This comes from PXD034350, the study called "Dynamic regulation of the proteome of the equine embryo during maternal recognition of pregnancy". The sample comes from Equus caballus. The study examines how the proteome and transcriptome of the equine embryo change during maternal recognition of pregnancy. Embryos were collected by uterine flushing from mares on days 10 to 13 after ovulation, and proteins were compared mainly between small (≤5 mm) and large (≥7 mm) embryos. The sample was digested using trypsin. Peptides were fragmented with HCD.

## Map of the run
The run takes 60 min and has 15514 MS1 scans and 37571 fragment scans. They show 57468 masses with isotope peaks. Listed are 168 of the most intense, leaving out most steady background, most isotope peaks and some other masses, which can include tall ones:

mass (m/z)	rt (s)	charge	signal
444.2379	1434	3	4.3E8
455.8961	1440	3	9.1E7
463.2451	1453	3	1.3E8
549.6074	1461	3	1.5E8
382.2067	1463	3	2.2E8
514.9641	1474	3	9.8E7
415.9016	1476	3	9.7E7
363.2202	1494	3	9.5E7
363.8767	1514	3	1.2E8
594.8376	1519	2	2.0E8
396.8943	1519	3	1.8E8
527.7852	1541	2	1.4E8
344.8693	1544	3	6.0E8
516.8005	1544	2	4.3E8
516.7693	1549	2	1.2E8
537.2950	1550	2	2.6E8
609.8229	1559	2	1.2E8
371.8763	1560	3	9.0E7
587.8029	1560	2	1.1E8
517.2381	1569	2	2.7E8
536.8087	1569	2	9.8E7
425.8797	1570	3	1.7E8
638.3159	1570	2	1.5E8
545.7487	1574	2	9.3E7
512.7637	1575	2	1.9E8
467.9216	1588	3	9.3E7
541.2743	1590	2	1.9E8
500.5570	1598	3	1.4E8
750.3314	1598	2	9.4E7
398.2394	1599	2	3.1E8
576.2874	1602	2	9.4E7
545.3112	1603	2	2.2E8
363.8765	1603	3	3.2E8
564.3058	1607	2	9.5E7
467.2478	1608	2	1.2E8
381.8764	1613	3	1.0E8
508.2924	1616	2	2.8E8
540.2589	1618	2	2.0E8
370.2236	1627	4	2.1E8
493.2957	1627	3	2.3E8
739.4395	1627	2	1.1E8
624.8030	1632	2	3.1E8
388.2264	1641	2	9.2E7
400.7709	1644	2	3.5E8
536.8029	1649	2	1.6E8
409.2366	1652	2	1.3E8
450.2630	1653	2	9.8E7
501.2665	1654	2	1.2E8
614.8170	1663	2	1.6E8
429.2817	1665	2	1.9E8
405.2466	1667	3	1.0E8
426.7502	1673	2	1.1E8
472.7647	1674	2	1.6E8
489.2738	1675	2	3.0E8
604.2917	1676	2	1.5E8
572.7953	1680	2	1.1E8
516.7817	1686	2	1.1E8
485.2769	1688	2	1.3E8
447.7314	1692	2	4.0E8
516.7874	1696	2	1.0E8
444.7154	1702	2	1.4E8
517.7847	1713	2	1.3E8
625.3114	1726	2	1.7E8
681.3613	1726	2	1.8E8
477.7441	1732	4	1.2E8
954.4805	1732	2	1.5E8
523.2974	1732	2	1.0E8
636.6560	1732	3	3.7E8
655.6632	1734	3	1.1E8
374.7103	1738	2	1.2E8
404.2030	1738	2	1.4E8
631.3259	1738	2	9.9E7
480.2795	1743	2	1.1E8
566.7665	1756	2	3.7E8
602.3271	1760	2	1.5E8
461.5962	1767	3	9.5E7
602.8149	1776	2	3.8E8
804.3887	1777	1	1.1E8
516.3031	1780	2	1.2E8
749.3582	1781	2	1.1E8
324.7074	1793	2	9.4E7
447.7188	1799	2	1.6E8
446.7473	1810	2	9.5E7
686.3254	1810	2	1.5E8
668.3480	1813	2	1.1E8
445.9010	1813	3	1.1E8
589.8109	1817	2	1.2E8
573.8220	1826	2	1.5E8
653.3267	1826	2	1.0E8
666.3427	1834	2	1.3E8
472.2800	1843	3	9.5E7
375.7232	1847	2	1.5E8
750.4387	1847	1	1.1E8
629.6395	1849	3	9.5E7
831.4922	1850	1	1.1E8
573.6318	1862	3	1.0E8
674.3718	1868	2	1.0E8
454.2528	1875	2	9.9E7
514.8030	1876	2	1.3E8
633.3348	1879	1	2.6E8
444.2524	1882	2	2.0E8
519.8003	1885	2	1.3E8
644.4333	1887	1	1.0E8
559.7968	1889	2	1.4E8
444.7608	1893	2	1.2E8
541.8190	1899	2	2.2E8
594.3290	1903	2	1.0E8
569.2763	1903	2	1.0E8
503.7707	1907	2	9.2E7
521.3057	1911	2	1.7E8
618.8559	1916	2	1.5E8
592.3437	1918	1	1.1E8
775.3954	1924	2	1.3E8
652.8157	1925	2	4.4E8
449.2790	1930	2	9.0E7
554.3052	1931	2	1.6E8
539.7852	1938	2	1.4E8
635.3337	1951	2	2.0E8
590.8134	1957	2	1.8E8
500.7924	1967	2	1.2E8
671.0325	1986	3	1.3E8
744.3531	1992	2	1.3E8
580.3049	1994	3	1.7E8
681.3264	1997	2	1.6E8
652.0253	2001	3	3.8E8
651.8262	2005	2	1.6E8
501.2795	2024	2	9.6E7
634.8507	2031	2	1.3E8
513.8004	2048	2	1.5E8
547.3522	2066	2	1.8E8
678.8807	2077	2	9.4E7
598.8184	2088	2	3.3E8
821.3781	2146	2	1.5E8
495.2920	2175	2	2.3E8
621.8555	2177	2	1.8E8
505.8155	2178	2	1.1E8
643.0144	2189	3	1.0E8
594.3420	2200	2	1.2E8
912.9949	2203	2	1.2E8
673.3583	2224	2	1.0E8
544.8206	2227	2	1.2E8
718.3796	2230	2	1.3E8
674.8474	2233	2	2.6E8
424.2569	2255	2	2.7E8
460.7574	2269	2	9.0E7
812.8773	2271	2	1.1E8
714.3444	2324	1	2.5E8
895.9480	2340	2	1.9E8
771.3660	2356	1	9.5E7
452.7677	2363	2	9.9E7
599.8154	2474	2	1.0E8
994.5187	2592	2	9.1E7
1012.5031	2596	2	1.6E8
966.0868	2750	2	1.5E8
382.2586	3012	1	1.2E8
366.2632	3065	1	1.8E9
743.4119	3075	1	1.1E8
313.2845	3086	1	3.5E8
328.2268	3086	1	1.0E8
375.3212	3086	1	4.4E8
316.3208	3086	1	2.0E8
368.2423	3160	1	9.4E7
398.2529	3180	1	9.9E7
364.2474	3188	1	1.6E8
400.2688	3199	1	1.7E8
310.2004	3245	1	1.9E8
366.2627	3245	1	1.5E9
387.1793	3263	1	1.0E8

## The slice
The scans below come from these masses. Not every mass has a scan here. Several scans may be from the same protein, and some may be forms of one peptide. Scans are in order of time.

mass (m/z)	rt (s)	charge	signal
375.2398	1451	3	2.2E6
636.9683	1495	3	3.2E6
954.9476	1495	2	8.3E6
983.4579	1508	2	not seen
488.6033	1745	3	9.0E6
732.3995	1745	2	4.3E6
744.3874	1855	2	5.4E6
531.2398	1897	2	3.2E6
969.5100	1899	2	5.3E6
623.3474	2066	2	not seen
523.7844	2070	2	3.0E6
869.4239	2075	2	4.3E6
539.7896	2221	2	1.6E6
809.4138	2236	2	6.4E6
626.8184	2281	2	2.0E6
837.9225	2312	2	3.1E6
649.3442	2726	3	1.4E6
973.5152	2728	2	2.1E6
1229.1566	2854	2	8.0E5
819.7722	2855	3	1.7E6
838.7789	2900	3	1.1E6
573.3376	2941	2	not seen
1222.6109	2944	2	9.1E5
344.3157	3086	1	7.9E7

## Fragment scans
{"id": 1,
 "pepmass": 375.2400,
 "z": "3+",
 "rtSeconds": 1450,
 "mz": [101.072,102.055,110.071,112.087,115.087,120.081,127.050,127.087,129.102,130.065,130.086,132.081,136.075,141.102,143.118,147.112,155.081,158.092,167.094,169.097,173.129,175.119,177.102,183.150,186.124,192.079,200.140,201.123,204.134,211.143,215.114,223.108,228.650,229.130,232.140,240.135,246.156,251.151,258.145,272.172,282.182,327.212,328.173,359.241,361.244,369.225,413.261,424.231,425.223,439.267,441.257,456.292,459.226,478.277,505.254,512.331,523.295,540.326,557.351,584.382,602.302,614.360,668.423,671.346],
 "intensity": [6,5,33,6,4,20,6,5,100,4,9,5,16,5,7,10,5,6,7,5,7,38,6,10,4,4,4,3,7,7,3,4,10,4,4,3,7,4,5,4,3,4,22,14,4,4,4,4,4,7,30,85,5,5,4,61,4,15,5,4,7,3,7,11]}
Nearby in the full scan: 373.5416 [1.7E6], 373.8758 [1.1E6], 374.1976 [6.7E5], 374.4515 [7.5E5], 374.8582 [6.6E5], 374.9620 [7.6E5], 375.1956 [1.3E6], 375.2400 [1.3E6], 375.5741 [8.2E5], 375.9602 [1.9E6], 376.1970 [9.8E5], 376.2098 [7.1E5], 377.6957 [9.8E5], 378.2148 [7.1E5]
Ranking:
* (cam)-RLNVKPLAR, probability 0.70
Source protein: Acetyl-CoA acetyltransferase, mitochondrial (ACAT1, F7CE45), if the peptide is right
Interpreted peaks: {"175.119": "y1", "246.156": "y2", "359.241": "y3", "456.292": "y4", "228.650": "y4++", "584.382": "y5", "327.212": "b2", "441.257": "b3", "540.326": "b4", "668.423": "b5", "158.092": "y1-NH3", "229.130": "y2-NH3", "439.267": "y4-NH3", "424.231": "b3-NH3", "523.295": "b4-NH3", "413.261": "a3", "512.331": "a4", "282.182": "internal-PLA", "112.087": "immonium R-NH3"}

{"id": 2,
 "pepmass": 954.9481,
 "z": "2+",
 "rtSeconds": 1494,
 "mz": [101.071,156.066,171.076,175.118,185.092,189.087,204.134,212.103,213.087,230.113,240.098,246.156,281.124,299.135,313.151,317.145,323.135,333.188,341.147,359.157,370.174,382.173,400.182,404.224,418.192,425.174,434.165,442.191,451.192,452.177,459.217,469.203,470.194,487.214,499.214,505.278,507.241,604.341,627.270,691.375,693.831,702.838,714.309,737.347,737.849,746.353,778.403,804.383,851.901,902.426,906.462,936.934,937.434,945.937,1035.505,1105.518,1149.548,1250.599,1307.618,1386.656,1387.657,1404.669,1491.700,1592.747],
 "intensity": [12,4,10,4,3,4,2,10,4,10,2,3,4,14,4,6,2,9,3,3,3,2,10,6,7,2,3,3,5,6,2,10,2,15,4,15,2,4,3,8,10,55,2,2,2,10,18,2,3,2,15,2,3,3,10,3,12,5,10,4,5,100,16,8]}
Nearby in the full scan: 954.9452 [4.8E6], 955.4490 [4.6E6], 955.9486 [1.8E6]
Ranking:
* STQTSPGTNEQSSVTASAR, probability 0.99
Source protein: General vesicular transport factor p115 (USO1, A0A3Q2HND6)
Interpreted peaks: {"175.118": "y1", "246.156": "y2", "333.188": "y3", "404.224": "y4", "604.341": "y6", "691.375": "y7", "778.403": "y8", "906.462": "y9", "1035.505": "y10", "1149.548": "y11", "1250.599": "y12", "1307.618": "y13", "1404.669": "y14", "702.838": "y14++", "1491.700": "y15", "746.353": "y15++", "1592.747": "y16", "189.087": "b2", "317.145": "b3", "418.192": "b4", "1386.656": "y14-H2O", "693.831": "y14-H2O++", "737.347": "y15-H2O++", "851.901": "y17-H2O++", "902.426": "y18-H2O++", "171.076": "b2-H2O", "299.135": "b3-H2O", "400.182": "b4-H2O", "487.214": "b5-H2O", "945.937": "p-H2O++", "185.092": "internal-SP", "212.103": "internal-TQ-H2O", "230.113": "internal-TQ", "370.174": "internal-PGTN", "499.214": "internal-PGTNE", "627.270": "internal-PGTNEQ", "101.071": "immonium Q", "737.849": "y15-H2O++ 13C", "1387.657": "y14-H2O 13C"}

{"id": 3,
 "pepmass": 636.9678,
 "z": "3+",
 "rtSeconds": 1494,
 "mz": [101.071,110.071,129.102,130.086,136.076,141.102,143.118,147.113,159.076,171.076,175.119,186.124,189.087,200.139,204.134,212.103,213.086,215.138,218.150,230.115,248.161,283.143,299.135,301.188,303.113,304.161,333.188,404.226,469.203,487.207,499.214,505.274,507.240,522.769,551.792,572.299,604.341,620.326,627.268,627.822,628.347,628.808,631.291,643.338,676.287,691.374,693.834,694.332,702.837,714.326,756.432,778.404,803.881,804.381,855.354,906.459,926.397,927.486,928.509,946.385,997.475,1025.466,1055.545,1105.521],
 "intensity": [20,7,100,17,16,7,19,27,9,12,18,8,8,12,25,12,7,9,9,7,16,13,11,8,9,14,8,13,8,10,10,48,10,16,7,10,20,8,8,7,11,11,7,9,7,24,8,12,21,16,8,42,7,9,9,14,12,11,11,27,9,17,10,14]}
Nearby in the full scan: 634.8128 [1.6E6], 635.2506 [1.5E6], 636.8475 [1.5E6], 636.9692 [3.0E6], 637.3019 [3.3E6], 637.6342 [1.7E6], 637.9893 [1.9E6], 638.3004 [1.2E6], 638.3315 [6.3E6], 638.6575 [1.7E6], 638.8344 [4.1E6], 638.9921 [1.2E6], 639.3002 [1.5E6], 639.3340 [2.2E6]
Same neutral mass as scan 2, in a different charge state and at about the same time. Recurring here: that scan's y1, y3, y4, y6, y7, y8, y9 and y14++.
Ranking:
* STQTSPGTNEQSSVTASAR, probability 0.99
Source protein: General vesicular transport factor p115 (USO1, A0A3Q2HND6)
Interpreted peaks: {"175.119": "y1", "333.188": "y3", "404.226": "y4", "505.274": "y5", "604.341": "y6", "691.374": "y7", "778.404": "y8", "906.459": "y9", "702.837": "y14++", "189.087": "b2", "693.834": "y14-H2O++", "694.332": "y14-NH3++", "171.076": "b2-H2O", "299.135": "b3-H2O", "631.291": "p-NH3+++", "212.103": "internal-ASA-H2O", "230.115": "internal-ASA", "499.214": "internal-PGTNE", "101.071": "immonium Q"}

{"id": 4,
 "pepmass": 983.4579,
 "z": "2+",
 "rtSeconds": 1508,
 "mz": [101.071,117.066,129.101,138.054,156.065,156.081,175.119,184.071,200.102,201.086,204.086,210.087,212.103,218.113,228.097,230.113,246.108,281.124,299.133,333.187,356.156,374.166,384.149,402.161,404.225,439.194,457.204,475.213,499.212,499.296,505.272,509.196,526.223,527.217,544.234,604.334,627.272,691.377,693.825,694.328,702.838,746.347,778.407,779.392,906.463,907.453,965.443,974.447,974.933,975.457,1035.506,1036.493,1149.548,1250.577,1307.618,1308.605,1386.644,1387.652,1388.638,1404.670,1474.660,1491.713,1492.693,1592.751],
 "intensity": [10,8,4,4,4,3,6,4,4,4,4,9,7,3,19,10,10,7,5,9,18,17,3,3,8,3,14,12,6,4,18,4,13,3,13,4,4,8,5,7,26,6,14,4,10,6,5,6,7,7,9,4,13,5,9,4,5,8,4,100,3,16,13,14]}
Relative to scan 2, the neutral mass is about 57.02 Da heavier. The peaks in common include that scan's y9, y10, y11, y13, y14, y14++, y15 and y16. Moved by the same mass: that scan's b2 to 246.108, b3 to 374.166, b4 to 475.213.
Ranking:
* (cam)-STQTSPGTNEQSSVTASAR, probability 0.70
Source protein: General vesicular transport factor p115 (USO1, A0A3Q2HND6), if the peptide is right
Interpreted peaks: {"175.119": "y1", "333.187": "y3", "404.225": "y4", "505.272": "y5", "691.377": "y7", "778.407": "y8", "906.463": "y9", "1035.506": "y10", "1149.548": "y11", "1307.618": "y13", "1404.670": "y14", "702.838": "y14++", "1491.713": "y15", "1592.751": "y16", "246.108": "b2", "374.166": "b3", "475.213": "b4", "1387.652": "y14-NH3", "694.328": "y14-NH3++", "228.097": "b2-H2O", "356.156": "b3-H2O", "457.204": "b4-H2O", "544.234": "b5-H2O", "117.066": "a1", "218.113": "a2", "974.447": "p-H2O++", "212.103": "internal-TQ-H2O", "230.113": "internal-TQ", "402.161": "internal-GTNE", "499.212": "internal-PGTNE", "627.272": "internal-PGTNEQ", "101.071": "immonium Q"}

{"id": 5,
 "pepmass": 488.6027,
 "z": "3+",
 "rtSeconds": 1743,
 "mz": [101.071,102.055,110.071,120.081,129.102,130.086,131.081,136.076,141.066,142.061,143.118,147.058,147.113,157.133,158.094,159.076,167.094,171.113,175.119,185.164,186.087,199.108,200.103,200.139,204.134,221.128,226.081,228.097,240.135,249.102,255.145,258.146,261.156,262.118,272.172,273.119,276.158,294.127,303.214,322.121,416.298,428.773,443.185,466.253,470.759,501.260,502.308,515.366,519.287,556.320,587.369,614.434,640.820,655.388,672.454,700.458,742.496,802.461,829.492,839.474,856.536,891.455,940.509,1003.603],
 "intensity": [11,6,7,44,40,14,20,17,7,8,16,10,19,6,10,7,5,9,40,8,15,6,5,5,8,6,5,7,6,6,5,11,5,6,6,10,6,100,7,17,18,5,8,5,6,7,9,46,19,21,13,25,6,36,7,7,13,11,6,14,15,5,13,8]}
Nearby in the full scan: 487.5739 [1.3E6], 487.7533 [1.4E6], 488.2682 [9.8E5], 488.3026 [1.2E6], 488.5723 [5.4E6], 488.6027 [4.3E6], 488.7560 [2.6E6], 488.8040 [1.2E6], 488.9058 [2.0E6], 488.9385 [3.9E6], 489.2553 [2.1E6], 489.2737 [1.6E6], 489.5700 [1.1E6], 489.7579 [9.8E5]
Ranking:
* (cam)-TNSTFNQVVLKR, probability 0.85
Source protein: Ribosomal protein L18 (RPL18, A0A5F5Q4U9)
Interpreted peaks: {"175.119": "y1", "303.214": "y2", "416.298": "y3", "515.366": "y4", "614.434": "y5", "742.496": "y6", "856.536": "y7", "428.773": "y7++", "1003.603": "y8", "502.308": "y8++", "159.076": "b1", "273.119": "b2", "158.094": "y1-NH3", "200.139": "y3-NH3++", "443.185": "b4-H2O", "131.081": "a1", "101.071": "immonium Q", "120.081": "immonium F"}

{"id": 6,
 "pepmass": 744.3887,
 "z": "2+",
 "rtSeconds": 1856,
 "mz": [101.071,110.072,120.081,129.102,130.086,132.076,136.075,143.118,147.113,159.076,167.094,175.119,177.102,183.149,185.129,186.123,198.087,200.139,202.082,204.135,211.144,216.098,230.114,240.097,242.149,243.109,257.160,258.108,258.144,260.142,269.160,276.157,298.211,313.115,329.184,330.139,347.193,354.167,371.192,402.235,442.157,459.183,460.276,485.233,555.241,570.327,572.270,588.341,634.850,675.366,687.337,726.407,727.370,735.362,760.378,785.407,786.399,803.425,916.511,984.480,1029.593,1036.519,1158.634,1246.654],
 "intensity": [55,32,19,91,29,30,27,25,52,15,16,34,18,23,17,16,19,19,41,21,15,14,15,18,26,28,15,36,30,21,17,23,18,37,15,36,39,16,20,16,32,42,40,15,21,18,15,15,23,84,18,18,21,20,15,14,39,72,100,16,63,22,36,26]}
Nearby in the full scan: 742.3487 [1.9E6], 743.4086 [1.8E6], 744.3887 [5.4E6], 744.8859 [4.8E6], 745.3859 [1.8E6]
Ranking:
* SNQELLQSQLAEK, probability 0.99
Source protein: General vesicular transport factor p115 (USO1, A0A3Q2HND6)
Interpreted peaks: {"147.113": "y1", "276.157": "y2", "347.193": "y3", "460.276": "y4", "675.366": "y6", "803.425": "y7", "916.511": "y8", "1029.593": "y9", "1158.634": "y10", "202.082": "b2", "330.139": "b3", "459.183": "b4", "572.270": "b5", "129.102": "y1-H2O", "130.086": "y1-NH3", "258.144": "y2-H2O", "329.184": "y3-H2O", "570.327": "y5-H2O", "786.399": "y7-NH3", "634.850": "y11-H2O++", "313.115": "b3-NH3", "442.157": "b4-NH3", "555.241": "b5-NH3", "185.129": "internal-LA", "198.087": "internal-QS-H2O", "216.098": "internal-QS", "230.114": "internal-QE-CO", "240.097": "internal-QE-H2O", "242.149": "internal-LQ", "243.109": "internal-NQ", "258.108": "internal-QE", "371.192": "internal-QEL", "485.233": "internal-NQEL", "101.071": "immonium Q"}

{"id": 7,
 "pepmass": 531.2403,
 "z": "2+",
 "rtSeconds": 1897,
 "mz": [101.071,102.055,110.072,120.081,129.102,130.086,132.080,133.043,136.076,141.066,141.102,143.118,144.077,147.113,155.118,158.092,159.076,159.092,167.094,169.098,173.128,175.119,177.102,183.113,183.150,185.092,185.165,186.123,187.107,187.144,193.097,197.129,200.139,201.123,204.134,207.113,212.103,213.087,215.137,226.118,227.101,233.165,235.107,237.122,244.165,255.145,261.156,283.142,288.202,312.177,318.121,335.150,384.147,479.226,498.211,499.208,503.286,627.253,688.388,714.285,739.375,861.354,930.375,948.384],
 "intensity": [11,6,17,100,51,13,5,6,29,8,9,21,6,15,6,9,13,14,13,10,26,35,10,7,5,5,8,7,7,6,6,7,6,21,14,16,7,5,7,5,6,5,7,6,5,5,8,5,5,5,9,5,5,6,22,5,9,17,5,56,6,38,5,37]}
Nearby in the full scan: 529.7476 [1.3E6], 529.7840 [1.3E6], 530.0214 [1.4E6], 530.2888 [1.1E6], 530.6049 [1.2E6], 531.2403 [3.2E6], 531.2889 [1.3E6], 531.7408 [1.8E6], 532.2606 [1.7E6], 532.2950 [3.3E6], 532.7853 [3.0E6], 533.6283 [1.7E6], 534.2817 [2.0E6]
Ranking:
* LSFSEYC(cam)R, probability 0.99
Source protein: DNA replication licensing factor MCM6 (MCM6, F6YYN8)
Interpreted peaks: {"175.119": "y1", "335.150": "y2", "498.211": "y3", "627.253": "y4", "714.285": "y5", "861.354": "y6", "948.384": "y7", "201.123": "b2", "158.092": "y1-NH3", "318.121": "y2-NH3", "930.375": "y7-H2O", "183.113": "b2-H2O", "173.128": "a2", "207.113": "internal-SF-CO", "235.107": "internal-SF", "102.055": "immonium E", "120.081": "immonium F", "133.043": "immonium C(cam)", "136.076": "immonium Y"}

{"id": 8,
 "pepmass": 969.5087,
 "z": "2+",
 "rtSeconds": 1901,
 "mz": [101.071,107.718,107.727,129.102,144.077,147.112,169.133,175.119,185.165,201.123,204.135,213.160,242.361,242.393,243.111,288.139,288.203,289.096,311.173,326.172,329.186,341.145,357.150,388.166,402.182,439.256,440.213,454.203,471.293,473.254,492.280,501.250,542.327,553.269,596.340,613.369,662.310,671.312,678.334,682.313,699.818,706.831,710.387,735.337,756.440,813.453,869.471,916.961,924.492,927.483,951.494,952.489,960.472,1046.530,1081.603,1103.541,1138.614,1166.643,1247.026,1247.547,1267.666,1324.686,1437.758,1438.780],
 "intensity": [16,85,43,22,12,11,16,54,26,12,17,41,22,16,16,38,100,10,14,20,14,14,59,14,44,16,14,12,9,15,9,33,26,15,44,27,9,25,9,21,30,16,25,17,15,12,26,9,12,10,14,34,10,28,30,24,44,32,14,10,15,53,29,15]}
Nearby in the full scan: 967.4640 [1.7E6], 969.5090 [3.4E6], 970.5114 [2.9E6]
Ranking: unidentified

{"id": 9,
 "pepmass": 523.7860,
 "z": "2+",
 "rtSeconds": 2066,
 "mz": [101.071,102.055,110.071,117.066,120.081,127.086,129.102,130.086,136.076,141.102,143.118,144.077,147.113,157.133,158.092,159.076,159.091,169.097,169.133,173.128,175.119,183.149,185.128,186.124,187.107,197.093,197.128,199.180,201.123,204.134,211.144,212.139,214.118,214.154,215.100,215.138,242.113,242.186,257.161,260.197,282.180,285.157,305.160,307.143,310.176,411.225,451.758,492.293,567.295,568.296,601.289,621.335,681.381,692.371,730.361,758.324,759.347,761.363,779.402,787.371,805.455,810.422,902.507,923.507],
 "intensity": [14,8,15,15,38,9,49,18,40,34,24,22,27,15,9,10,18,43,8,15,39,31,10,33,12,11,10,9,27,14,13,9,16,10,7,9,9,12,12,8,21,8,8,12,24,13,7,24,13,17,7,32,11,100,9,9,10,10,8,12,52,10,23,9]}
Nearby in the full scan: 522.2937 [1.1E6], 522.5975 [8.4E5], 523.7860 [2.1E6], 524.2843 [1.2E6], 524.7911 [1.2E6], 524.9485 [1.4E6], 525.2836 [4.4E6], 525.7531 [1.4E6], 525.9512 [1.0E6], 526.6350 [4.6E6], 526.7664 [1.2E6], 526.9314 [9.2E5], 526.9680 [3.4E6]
Ranking:
* (cam)-SPIAEAVFR, probability 0.85
Source protein: Low molecular weight phosphotyrosine protein phosphatase (ACP1, F6RLF4)
Interpreted peaks: {"175.119": "y1", "492.293": "y4", "621.335": "y5", "692.371": "y6", "805.455": "y7", "902.507": "y8", "451.758": "y8++", "242.113": "b2", "158.092": "y1-NH3", "305.160": "y2-NH3", "117.066": "a1", "214.118": "a2", "282.180": "internal-PIA", "411.225": "internal-PIAE", "102.055": "immonium E", "120.081": "immonium F"}

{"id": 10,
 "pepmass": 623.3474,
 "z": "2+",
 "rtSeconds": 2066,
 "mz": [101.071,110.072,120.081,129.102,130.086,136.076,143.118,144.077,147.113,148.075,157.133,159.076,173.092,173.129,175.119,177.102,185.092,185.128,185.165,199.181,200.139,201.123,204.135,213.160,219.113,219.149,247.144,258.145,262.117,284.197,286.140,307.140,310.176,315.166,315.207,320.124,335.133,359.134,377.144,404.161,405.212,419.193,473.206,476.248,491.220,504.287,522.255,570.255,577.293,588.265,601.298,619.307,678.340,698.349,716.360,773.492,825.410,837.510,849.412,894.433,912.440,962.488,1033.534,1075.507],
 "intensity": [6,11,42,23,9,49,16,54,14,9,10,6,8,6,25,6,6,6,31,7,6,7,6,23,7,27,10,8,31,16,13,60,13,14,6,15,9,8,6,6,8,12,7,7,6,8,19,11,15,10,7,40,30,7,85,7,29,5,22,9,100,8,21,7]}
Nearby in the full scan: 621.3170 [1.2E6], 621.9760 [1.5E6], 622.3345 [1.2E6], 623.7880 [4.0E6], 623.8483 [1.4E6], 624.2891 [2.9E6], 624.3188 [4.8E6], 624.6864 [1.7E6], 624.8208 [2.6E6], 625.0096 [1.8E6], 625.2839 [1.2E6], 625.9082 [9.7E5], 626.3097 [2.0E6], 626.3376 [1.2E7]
Ranking:
* IVAISC(cam)AGDVLK, probability 0.90
Source protein: Proteasome adapter and scaffold protein ECM29 (ECPAS, A0A3Q2I8J5)
Interpreted peaks: {"147.113": "y1", "849.412": "y8", "962.488": "y9", "1033.534": "y10", "213.160": "b2", "284.197": "b3", "129.102": "y1-H2O", "130.086": "y1-NH3", "185.165": "a2"}

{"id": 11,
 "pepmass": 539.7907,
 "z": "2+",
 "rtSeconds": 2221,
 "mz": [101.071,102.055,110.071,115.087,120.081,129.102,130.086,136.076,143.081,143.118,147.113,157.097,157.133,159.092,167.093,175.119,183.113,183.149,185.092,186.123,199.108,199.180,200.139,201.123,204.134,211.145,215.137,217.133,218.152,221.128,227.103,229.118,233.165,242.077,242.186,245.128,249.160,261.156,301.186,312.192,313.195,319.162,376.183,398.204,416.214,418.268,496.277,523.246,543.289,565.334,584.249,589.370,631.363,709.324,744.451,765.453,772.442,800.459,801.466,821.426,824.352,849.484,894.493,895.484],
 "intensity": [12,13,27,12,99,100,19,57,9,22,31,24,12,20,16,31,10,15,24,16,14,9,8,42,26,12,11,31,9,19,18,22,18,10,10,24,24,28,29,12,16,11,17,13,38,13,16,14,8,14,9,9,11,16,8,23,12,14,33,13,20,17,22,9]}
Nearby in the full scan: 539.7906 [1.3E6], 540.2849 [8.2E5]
Ranking:
* SPESLFSLAK, probability 0.99
Source protein: non-specific serine/threonine protein kinase (TP53RK, A0A3Q2H0S5)
Interpreted peaks: {"147.113": "y1", "218.152": "y2", "418.268": "y4", "565.334": "y5", "765.453": "y7", "894.493": "y8", "496.277": "y9++", "185.092": "b2", "129.102": "y1-H2O", "130.086": "y1-NH3", "200.139": "y2-H2O", "201.123": "y2-NH3", "157.097": "a2", "102.055": "immonium E", "120.081": "immonium F"}

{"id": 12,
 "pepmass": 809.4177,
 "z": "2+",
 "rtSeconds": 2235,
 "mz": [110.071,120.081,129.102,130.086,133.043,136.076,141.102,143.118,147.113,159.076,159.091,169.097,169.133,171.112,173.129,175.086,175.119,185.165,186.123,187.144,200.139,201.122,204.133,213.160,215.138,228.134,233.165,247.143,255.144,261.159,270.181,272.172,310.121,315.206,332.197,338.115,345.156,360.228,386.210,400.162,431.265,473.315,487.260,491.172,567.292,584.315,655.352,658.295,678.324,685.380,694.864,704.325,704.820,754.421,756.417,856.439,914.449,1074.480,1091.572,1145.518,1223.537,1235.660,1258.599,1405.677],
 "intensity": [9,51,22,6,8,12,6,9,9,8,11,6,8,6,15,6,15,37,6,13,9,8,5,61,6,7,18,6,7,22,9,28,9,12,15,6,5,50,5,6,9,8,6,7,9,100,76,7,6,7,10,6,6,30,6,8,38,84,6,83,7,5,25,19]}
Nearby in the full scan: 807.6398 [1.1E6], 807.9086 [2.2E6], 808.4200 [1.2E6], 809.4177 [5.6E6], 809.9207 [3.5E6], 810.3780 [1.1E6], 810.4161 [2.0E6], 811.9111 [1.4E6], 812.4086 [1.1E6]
Ranking:
* LVFLAC(cam)C(cam)VAPTNPR, probability 0.99
Source protein: DNA replication licensing factor MCM6 (MCM6, F6YYN8)
Interpreted peaks: {"175.119": "y1", "272.172": "y2", "487.260": "y4", "584.315": "y5", "655.352": "y6", "754.421": "y7", "914.449": "y8", "1074.480": "y9", "1145.518": "y10", "1258.599": "y11", "1405.677": "y12", "213.160": "b2", "360.228": "b3", "473.315": "b4", "255.144": "y2-NH3", "567.292": "y5-NH3", "185.165": "a2", "141.102": "internal-AP-CO", "143.118": "internal-VA-CO", "169.097": "internal-AP", "171.112": "internal-VA", "233.165": "internal-FL-CO", "247.143": "internal-VF", "261.159": "internal-FL", "332.197": "internal-FLA", "345.156": "internal-LAC(cam)", "431.265": "internal-VFLA", "491.172": "internal-AC(cam)C(cam)V", "120.081": "immonium F", "133.043": "immonium C(cam)"}

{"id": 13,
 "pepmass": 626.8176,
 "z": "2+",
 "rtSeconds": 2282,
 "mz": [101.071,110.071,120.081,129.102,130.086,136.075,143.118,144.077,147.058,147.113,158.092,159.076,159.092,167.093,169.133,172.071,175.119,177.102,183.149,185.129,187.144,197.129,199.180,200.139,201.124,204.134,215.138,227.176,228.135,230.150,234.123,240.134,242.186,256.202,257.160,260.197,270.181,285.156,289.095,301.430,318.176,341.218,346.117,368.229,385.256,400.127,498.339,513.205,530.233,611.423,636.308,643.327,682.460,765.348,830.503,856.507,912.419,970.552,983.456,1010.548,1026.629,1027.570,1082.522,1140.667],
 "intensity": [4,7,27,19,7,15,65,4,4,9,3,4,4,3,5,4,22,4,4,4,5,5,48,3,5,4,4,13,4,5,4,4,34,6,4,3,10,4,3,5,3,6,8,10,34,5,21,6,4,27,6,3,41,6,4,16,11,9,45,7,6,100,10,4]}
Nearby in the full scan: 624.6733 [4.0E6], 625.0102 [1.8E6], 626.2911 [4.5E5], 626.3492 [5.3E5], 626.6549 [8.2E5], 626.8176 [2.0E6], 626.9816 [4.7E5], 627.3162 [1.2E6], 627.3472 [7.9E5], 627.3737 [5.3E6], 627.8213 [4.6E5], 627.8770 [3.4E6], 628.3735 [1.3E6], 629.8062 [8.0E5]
Ranking:
* (cam)-IVAFENAFER, probability 0.85
Source protein: General vesicular transport factor p115 (USO1, A0A3Q2HND6)
Interpreted peaks: {"175.119": "y1", "636.308": "y5", "765.348": "y6", "912.419": "y7", "983.456": "y8", "1082.522": "y9", "270.181": "b2", "341.218": "b3", "158.092": "y1-NH3", "143.118": "a1", "242.186": "a2", "120.081": "immonium F"}

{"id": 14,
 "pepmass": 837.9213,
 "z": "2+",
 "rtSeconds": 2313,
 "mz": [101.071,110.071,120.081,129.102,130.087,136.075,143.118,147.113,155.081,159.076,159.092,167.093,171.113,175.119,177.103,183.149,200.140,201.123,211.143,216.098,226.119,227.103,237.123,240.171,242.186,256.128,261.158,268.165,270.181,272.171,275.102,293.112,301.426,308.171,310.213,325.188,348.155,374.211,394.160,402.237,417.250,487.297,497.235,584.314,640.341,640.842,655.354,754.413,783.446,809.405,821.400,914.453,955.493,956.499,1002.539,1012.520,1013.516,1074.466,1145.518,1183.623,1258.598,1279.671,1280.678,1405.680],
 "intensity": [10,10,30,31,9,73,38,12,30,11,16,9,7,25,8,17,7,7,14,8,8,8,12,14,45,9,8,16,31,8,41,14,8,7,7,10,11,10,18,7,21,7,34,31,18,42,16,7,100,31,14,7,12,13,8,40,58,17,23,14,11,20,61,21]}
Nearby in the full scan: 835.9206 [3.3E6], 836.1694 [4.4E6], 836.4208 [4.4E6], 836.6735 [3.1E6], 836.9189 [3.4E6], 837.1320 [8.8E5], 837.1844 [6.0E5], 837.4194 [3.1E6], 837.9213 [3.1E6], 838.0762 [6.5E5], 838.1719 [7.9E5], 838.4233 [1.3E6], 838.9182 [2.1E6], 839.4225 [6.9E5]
Against scan 12, this peptide measures about 57.01 Da heavier. Shared peaks include scan 12's y5, y6, y7, y8, y9, y10, y11 and y12.
Ranking:
* (cam)-LVFLAC(cam)C(cam)VAPTNPR, probability 0.85
Source protein: DNA replication licensing factor MCM6 (MCM6, F6YYN8)
Interpreted peaks: {"175.119": "y1", "272.171": "y2", "584.314": "y5", "655.354": "y6", "754.413": "y7", "914.453": "y8", "1074.466": "y9", "1145.518": "y10", "1258.598": "y11", "1405.680": "y12", "171.113": "b1", "270.181": "b2", "417.250": "b3", "143.118": "a1", "242.186": "a2", "268.165": "internal-VAP", "120.081": "immonium F"}

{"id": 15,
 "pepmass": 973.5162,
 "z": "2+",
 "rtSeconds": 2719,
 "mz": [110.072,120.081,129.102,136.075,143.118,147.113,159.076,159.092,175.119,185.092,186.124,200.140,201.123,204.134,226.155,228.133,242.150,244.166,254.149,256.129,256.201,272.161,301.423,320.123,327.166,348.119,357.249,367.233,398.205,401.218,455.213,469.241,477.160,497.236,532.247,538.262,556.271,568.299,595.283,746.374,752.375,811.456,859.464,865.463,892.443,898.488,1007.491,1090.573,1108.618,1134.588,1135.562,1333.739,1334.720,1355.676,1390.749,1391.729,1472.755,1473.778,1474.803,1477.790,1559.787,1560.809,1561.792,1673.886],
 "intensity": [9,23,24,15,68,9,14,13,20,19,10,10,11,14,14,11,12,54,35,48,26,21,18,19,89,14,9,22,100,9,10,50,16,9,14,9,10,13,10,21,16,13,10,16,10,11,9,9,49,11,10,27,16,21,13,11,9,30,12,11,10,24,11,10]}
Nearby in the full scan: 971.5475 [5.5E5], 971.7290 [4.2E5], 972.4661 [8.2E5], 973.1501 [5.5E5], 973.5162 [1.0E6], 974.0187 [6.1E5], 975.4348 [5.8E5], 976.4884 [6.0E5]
Ranking:
* (ac)-AAAAAASGPGAPLSPDELLPK, probability 0.99
Source protein: Mitochondrial import receptor subunit TOM22 homolog (TOMM22, A0A3Q2LEX1)
Interpreted peaks: {"147.113": "y1", "244.166": "y2", "357.249": "y3", "811.456": "y7", "898.488": "y8", "1108.618": "y10", "1333.739": "y13", "1390.749": "y14", "1477.790": "y15", "185.092": "b2", "256.129": "b3", "327.166": "b4", "398.205": "b5", "469.241": "b6", "556.271": "b7", "1135.562": "b14", "129.102": "y1-H2O", "226.155": "y2-H2O", "1673.886": "y18-NH3", "538.262": "b7-H2O", "595.283": "b8-H2O", "228.133": "a3", "159.076": "internal-AS", "201.123": "internal-LS", "455.213": "internal-PDEL", "568.299": "internal-PDELL"}

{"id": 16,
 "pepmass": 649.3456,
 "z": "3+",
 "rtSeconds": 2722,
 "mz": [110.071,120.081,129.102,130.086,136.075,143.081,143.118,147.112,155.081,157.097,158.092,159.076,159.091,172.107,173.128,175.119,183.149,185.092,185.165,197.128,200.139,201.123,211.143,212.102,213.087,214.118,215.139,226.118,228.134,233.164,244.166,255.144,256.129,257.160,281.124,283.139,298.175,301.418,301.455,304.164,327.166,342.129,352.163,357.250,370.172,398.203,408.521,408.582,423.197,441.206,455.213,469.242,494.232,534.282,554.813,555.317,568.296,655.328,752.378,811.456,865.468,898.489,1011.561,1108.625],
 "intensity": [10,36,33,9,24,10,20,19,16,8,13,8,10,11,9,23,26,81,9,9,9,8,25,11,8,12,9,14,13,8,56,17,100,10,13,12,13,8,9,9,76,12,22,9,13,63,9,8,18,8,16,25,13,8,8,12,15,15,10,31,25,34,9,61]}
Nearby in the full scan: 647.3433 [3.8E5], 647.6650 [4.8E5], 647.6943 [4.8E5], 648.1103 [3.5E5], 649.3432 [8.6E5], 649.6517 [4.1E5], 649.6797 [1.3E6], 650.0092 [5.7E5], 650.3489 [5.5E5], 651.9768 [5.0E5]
The same neutral mass as scan 15, at another charge and at about the same time. Recurring here: that scan's b5, b6, y1, y2, y3, y7, y8 and y10.
Ranking:
* (ac)-AAAAAASGPGAPLSPDELLPK, probability 0.99
Source protein: Mitochondrial import receptor subunit TOM22 homolog (TOMM22, A0A3Q2LEX1)
Interpreted peaks: {"147.112": "y1", "244.166": "y2", "357.250": "y3", "811.456": "y7", "898.489": "y8", "1108.625": "y10", "554.813": "y10++", "185.092": "b2", "256.129": "b3", "327.166": "b4", "398.203": "b5", "469.242": "b6", "129.102": "y1-H2O", "130.086": "y1-NH3", "157.097": "a2", "228.134": "a3", "143.081": "internal-AA", "155.081": "internal-GP", "159.076": "internal-AS", "173.128": "internal-LS-CO", "183.149": "internal-PL-CO", "201.123": "internal-LS", "211.143": "internal-PL", "212.102": "internal-GPG", "213.087": "internal-PD", "214.118": "internal-AAA", "226.118": "internal-PGA", "283.139": "internal-GPGA", "298.175": "internal-PLS", "342.129": "internal-PDE", "455.213": "internal-PDEL", "568.296": "internal-PDELL"}

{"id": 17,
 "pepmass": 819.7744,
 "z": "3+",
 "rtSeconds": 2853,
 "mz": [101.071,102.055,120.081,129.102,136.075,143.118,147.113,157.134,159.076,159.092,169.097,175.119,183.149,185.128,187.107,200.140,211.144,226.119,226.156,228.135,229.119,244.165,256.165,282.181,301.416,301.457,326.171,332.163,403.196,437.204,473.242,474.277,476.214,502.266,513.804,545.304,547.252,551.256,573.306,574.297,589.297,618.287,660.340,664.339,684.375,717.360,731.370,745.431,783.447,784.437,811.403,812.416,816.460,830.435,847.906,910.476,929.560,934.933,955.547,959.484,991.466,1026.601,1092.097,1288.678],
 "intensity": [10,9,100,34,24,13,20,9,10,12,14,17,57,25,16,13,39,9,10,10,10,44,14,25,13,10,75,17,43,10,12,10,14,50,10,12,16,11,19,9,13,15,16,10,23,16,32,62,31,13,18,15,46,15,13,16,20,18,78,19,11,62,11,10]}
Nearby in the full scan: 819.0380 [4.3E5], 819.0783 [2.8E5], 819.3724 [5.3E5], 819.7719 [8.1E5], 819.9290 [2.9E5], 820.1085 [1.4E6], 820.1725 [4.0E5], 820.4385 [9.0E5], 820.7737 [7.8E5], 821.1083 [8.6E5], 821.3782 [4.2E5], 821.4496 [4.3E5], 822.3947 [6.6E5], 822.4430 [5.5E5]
Ranking:
* IAAFADAAVEPIDFPIAPAYAVPK, probability 0.99
Source protein: Acetyl-CoA acetyltransferase, mitochondrial (ACAT1, F7CE45)
Interpreted peaks: {"147.113": "y1", "244.165": "y2", "745.431": "y7", "816.460": "y8", "1026.601": "y10", "513.804": "y10++", "1288.678": "y12", "185.128": "b2", "256.165": "b3", "474.277": "b5", "589.297": "b6", "660.340": "b7", "731.370": "b8", "830.435": "b9", "959.484": "b10", "129.102": "y1-H2O", "226.156": "y2-H2O", "157.134": "a2", "282.181": "internal-PIA", "326.171": "internal-VEP", "332.163": "internal-PAY", "403.196": "internal-APAY", "473.242": "internal-PIDF", "502.266": "internal-PAYAV", "102.055": "immonium E", "120.081": "immonium F", "136.075": "immonium Y"}

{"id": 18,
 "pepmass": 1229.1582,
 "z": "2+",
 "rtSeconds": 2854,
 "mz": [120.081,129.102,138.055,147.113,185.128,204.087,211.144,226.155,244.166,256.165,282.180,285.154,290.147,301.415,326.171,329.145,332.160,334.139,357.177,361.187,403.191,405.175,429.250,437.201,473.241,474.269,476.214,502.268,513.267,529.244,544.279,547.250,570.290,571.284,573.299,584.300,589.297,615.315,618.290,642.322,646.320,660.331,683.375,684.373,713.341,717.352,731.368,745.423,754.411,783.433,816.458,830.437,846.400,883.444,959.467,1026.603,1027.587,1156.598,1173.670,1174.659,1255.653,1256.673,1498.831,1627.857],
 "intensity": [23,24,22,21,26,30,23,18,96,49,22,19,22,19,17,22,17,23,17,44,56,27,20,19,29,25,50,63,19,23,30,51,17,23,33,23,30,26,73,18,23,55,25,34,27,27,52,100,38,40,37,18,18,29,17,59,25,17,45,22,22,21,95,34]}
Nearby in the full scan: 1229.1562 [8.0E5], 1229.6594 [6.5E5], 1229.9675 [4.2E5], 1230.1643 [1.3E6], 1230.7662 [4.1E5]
The same neutral mass as scan 17, in a different charge state and at about the same time. Recurring here: scan 17's b8, b9, b10, y1, y2, y7, y8 and y10.
Ranking:
* IAAFADAAVEPIDFPIAPAYAVPK, probability 0.99
Source protein: Acetyl-CoA acetyltransferase, mitochondrial (ACAT1, F7CE45)
Interpreted peaks: {"147.113": "y1", "244.166": "y2", "745.423": "y7", "816.458": "y8", "1026.603": "y10", "1173.670": "y11", "1498.831": "y14", "1627.857": "y15", "185.128": "b2", "256.165": "b3", "474.269": "b5", "589.297": "b6", "660.331": "b7", "731.368": "b8", "830.437": "b9", "959.467": "b10", "129.102": "y1-H2O", "226.155": "y2-H2O", "571.284": "b6-H2O", "642.322": "b7-H2O", "282.180": "internal-PIA", "290.147": "internal-AAF", "326.171": "internal-VEP", "329.145": "internal-ADAA", "332.160": "internal-PAY", "334.139": "internal-FAD", "357.177": "internal-DAAV", "361.187": "internal-AAFA", "405.175": "internal-AFAD", "429.250": "internal-FPIA", "473.241": "internal-PIDF", "502.268": "internal-PAYAV", "570.290": "internal-PIDFP", "683.375": "internal-PIDFPI", "120.081": "immonium F"}

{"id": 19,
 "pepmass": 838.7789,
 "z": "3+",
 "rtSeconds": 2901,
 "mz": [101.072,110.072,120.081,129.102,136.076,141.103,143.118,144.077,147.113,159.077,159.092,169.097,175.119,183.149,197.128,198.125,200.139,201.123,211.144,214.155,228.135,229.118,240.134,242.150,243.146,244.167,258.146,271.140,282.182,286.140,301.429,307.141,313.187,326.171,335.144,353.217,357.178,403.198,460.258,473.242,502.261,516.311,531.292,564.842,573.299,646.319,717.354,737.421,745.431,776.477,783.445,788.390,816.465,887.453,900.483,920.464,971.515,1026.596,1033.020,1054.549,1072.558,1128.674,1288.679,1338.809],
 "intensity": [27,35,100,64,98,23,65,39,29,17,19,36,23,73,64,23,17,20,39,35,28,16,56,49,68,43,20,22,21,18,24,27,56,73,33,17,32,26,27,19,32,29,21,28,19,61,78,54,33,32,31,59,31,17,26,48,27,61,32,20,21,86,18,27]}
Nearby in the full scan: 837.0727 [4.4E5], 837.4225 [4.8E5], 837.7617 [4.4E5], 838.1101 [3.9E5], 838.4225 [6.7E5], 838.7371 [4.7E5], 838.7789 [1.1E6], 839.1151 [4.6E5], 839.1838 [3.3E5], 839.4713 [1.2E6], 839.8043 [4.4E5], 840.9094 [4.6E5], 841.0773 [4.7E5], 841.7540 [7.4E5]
Against scan 18, this peptide measures about 57.01 Da heavier. Shared peaks include scan 18's y1, y2, y7, y8 and y10. Shifted by that mass: scan 18's b3 to 313.187, b5 to 531.292, b6 to 646.319, b7 to 717.354, b8 to 788.390.
Ranking:
* (cam)-IAAFADAAVEPIDFPIAPAYAVPK, probability 0.75
Source protein: Acetyl-CoA acetyltransferase, mitochondrial (ACAT1, F7CE45), if the peptide is right
Interpreted peaks: {"147.113": "y1", "244.167": "y2", "745.431": "y7", "816.465": "y8", "1026.596": "y10", "1288.679": "y12", "242.150": "b2", "313.187": "b3", "460.258": "b4", "531.292": "b5", "646.319": "b6", "717.354": "b7", "788.390": "b8", "887.453": "b9", "129.102": "y1-H2O", "143.118": "a1", "214.155": "a2", "240.134": "internal-APA", "282.182": "internal-PIA", "326.171": "internal-VEP", "353.217": "internal-IAPA", "357.178": "internal-DAAV", "403.198": "internal-APAY", "473.242": "internal-PIDF", "120.081": "immonium F", "136.076": "immonium Y"}

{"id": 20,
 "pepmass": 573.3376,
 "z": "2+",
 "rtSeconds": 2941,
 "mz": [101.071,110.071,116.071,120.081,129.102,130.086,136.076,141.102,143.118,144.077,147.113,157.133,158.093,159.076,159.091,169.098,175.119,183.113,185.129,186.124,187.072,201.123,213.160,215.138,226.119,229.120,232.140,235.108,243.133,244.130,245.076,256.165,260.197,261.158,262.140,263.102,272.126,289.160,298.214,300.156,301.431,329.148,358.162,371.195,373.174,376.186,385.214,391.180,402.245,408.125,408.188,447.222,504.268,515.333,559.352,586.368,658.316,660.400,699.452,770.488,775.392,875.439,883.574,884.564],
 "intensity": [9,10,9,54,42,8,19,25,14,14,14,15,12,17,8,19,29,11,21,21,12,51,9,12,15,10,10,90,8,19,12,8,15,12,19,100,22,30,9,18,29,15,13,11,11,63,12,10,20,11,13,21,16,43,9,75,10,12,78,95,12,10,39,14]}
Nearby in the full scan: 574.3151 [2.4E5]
Ranking:
* DFLALALLGGR, probability 0.99
Source protein: Agrin (AGRN, A0A3Q2I311)
Interpreted peaks: {"175.119": "y1", "232.140": "y2", "289.160": "y3", "402.245": "y4", "515.333": "y5", "586.368": "y6", "699.452": "y7", "770.488": "y8", "883.574": "y9", "263.102": "b2", "376.186": "b3", "447.222": "b4", "158.093": "y1-NH3", "385.214": "y4-NH3", "235.108": "a2", "157.133": "internal-LA-CO", "185.129": "internal-LA", "256.165": "internal-ALA", "261.158": "internal-FL", "298.214": "internal-LAL", "120.081": "immonium F"}

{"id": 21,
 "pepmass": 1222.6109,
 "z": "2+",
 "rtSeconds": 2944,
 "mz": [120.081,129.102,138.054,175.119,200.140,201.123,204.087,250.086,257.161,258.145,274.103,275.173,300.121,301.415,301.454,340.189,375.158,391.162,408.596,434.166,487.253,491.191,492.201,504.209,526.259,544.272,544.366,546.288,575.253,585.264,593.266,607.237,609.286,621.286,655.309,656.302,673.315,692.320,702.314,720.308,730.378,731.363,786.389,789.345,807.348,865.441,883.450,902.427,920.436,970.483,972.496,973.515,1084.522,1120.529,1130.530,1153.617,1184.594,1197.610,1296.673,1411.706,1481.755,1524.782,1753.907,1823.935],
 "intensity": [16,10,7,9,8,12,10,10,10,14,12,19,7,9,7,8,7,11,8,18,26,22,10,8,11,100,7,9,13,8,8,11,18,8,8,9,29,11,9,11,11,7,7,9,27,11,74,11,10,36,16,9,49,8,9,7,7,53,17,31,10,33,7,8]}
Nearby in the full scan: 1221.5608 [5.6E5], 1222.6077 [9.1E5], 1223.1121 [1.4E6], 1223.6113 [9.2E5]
Ranking:
* VTSEGFADILDVLNSPLEGPDQK, probability 0.99
Source protein: BAAT/Acyl-CoA thioester hydrolase C-terminal domain-containing protein (A0A3Q2HLK6)
Interpreted peaks: {"275.173": "y2", "487.253": "y4", "544.272": "y5", "673.315": "y6", "786.389": "y7", "883.450": "y8", "970.483": "y9", "1084.522": "y10", "1197.610": "y11", "1296.673": "y12", "1411.706": "y13", "1524.782": "y14", "1823.935": "y17", "201.123": "b2", "621.286": "b6", "692.320": "b7", "807.348": "b8", "920.436": "b9", "129.102": "y1-H2O", "257.161": "y2-H2O", "258.145": "y2-NH3", "526.259": "y5-H2O", "655.309": "y6-H2O", "865.441": "y8-H2O", "789.345": "b8-H2O", "902.427": "b9-H2O", "1130.530": "b11-H2O", "1753.907": "b17-H2O", "274.103": "internal-SEG", "340.189": "internal-PLE", "391.162": "internal-GFAD", "609.286": "internal-PLEGPD", "120.081": "immonium F"}

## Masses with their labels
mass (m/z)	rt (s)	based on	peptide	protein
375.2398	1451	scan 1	(cam)-RLNVKPLAR (uncertain)	ACAT1, if the peptide is right
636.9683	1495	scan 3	STQTSPGTNEQSSVTASAR	USO1
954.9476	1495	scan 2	STQTSPGTNEQSSVTASAR	USO1
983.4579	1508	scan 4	(cam)-STQTSPGTNEQSSVTASAR (uncertain)	USO1, if the peptide is right
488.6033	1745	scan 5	(cam)-TNSTFNQVVLKR	RPL18
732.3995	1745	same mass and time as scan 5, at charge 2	(cam)-TNSTFNQVVLKR	RPL18
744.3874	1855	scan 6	SNQELLQSQLAEK	USO1
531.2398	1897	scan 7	LSFSEYC(cam)R	MCM6
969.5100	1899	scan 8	no label	-
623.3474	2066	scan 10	IVAISC(cam)AGDVLK	ECPAS
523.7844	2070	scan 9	(cam)-SPIAEAVFR	ACP1
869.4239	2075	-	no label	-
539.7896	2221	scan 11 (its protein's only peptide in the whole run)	SPESLFSLAK	TP53RK (rests on one peptide)
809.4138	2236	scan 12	LVFLAC(cam)C(cam)VAPTNPR	MCM6
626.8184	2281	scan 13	(cam)-IVAFENAFER	USO1
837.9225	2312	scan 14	(cam)-LVFLAC(cam)C(cam)VAPTNPR	MCM6
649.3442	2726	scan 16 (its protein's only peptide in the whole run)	(ac)-AAAAAASGPGAPLSPDELLPK	TOMM22 (rests on one peptide)
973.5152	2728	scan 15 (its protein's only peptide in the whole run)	(ac)-AAAAAASGPGAPLSPDELLPK	TOMM22 (rests on one peptide)
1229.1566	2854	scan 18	IAAFADAAVEPIDFPIAPAYAVPK	ACAT1
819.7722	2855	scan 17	IAAFADAAVEPIDFPIAPAYAVPK	ACAT1
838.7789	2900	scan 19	(cam)-IAAFADAAVEPIDFPIAPAYAVPK (uncertain)	ACAT1, if the peptide is right
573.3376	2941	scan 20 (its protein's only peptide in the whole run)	DFLALALLGGR	AGRN (rests on one peptide)
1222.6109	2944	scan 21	VTSEGFADILDVLNSPLEGPDQK	BAAT/Acyl-CoA thioester hydrolase C-terminal domain-containing protein (A0A3Q2HLK6)
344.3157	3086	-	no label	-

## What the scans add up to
- Scans 2, 3, 6 and 13: 3 peptides of General vesicular transport factor p115 (USO1, A0A3Q2HND6). These scans cover residues 207-216, 755-767 and 776-794 of its 974 residues. Scan 4 may belong here too.
- Scans 7, 12 and 14: 2 peptides of DNA replication licensing factor MCM6 (MCM6, F6YYN8). These scans cover residues 296-309 and 715-722 of its 821 residues.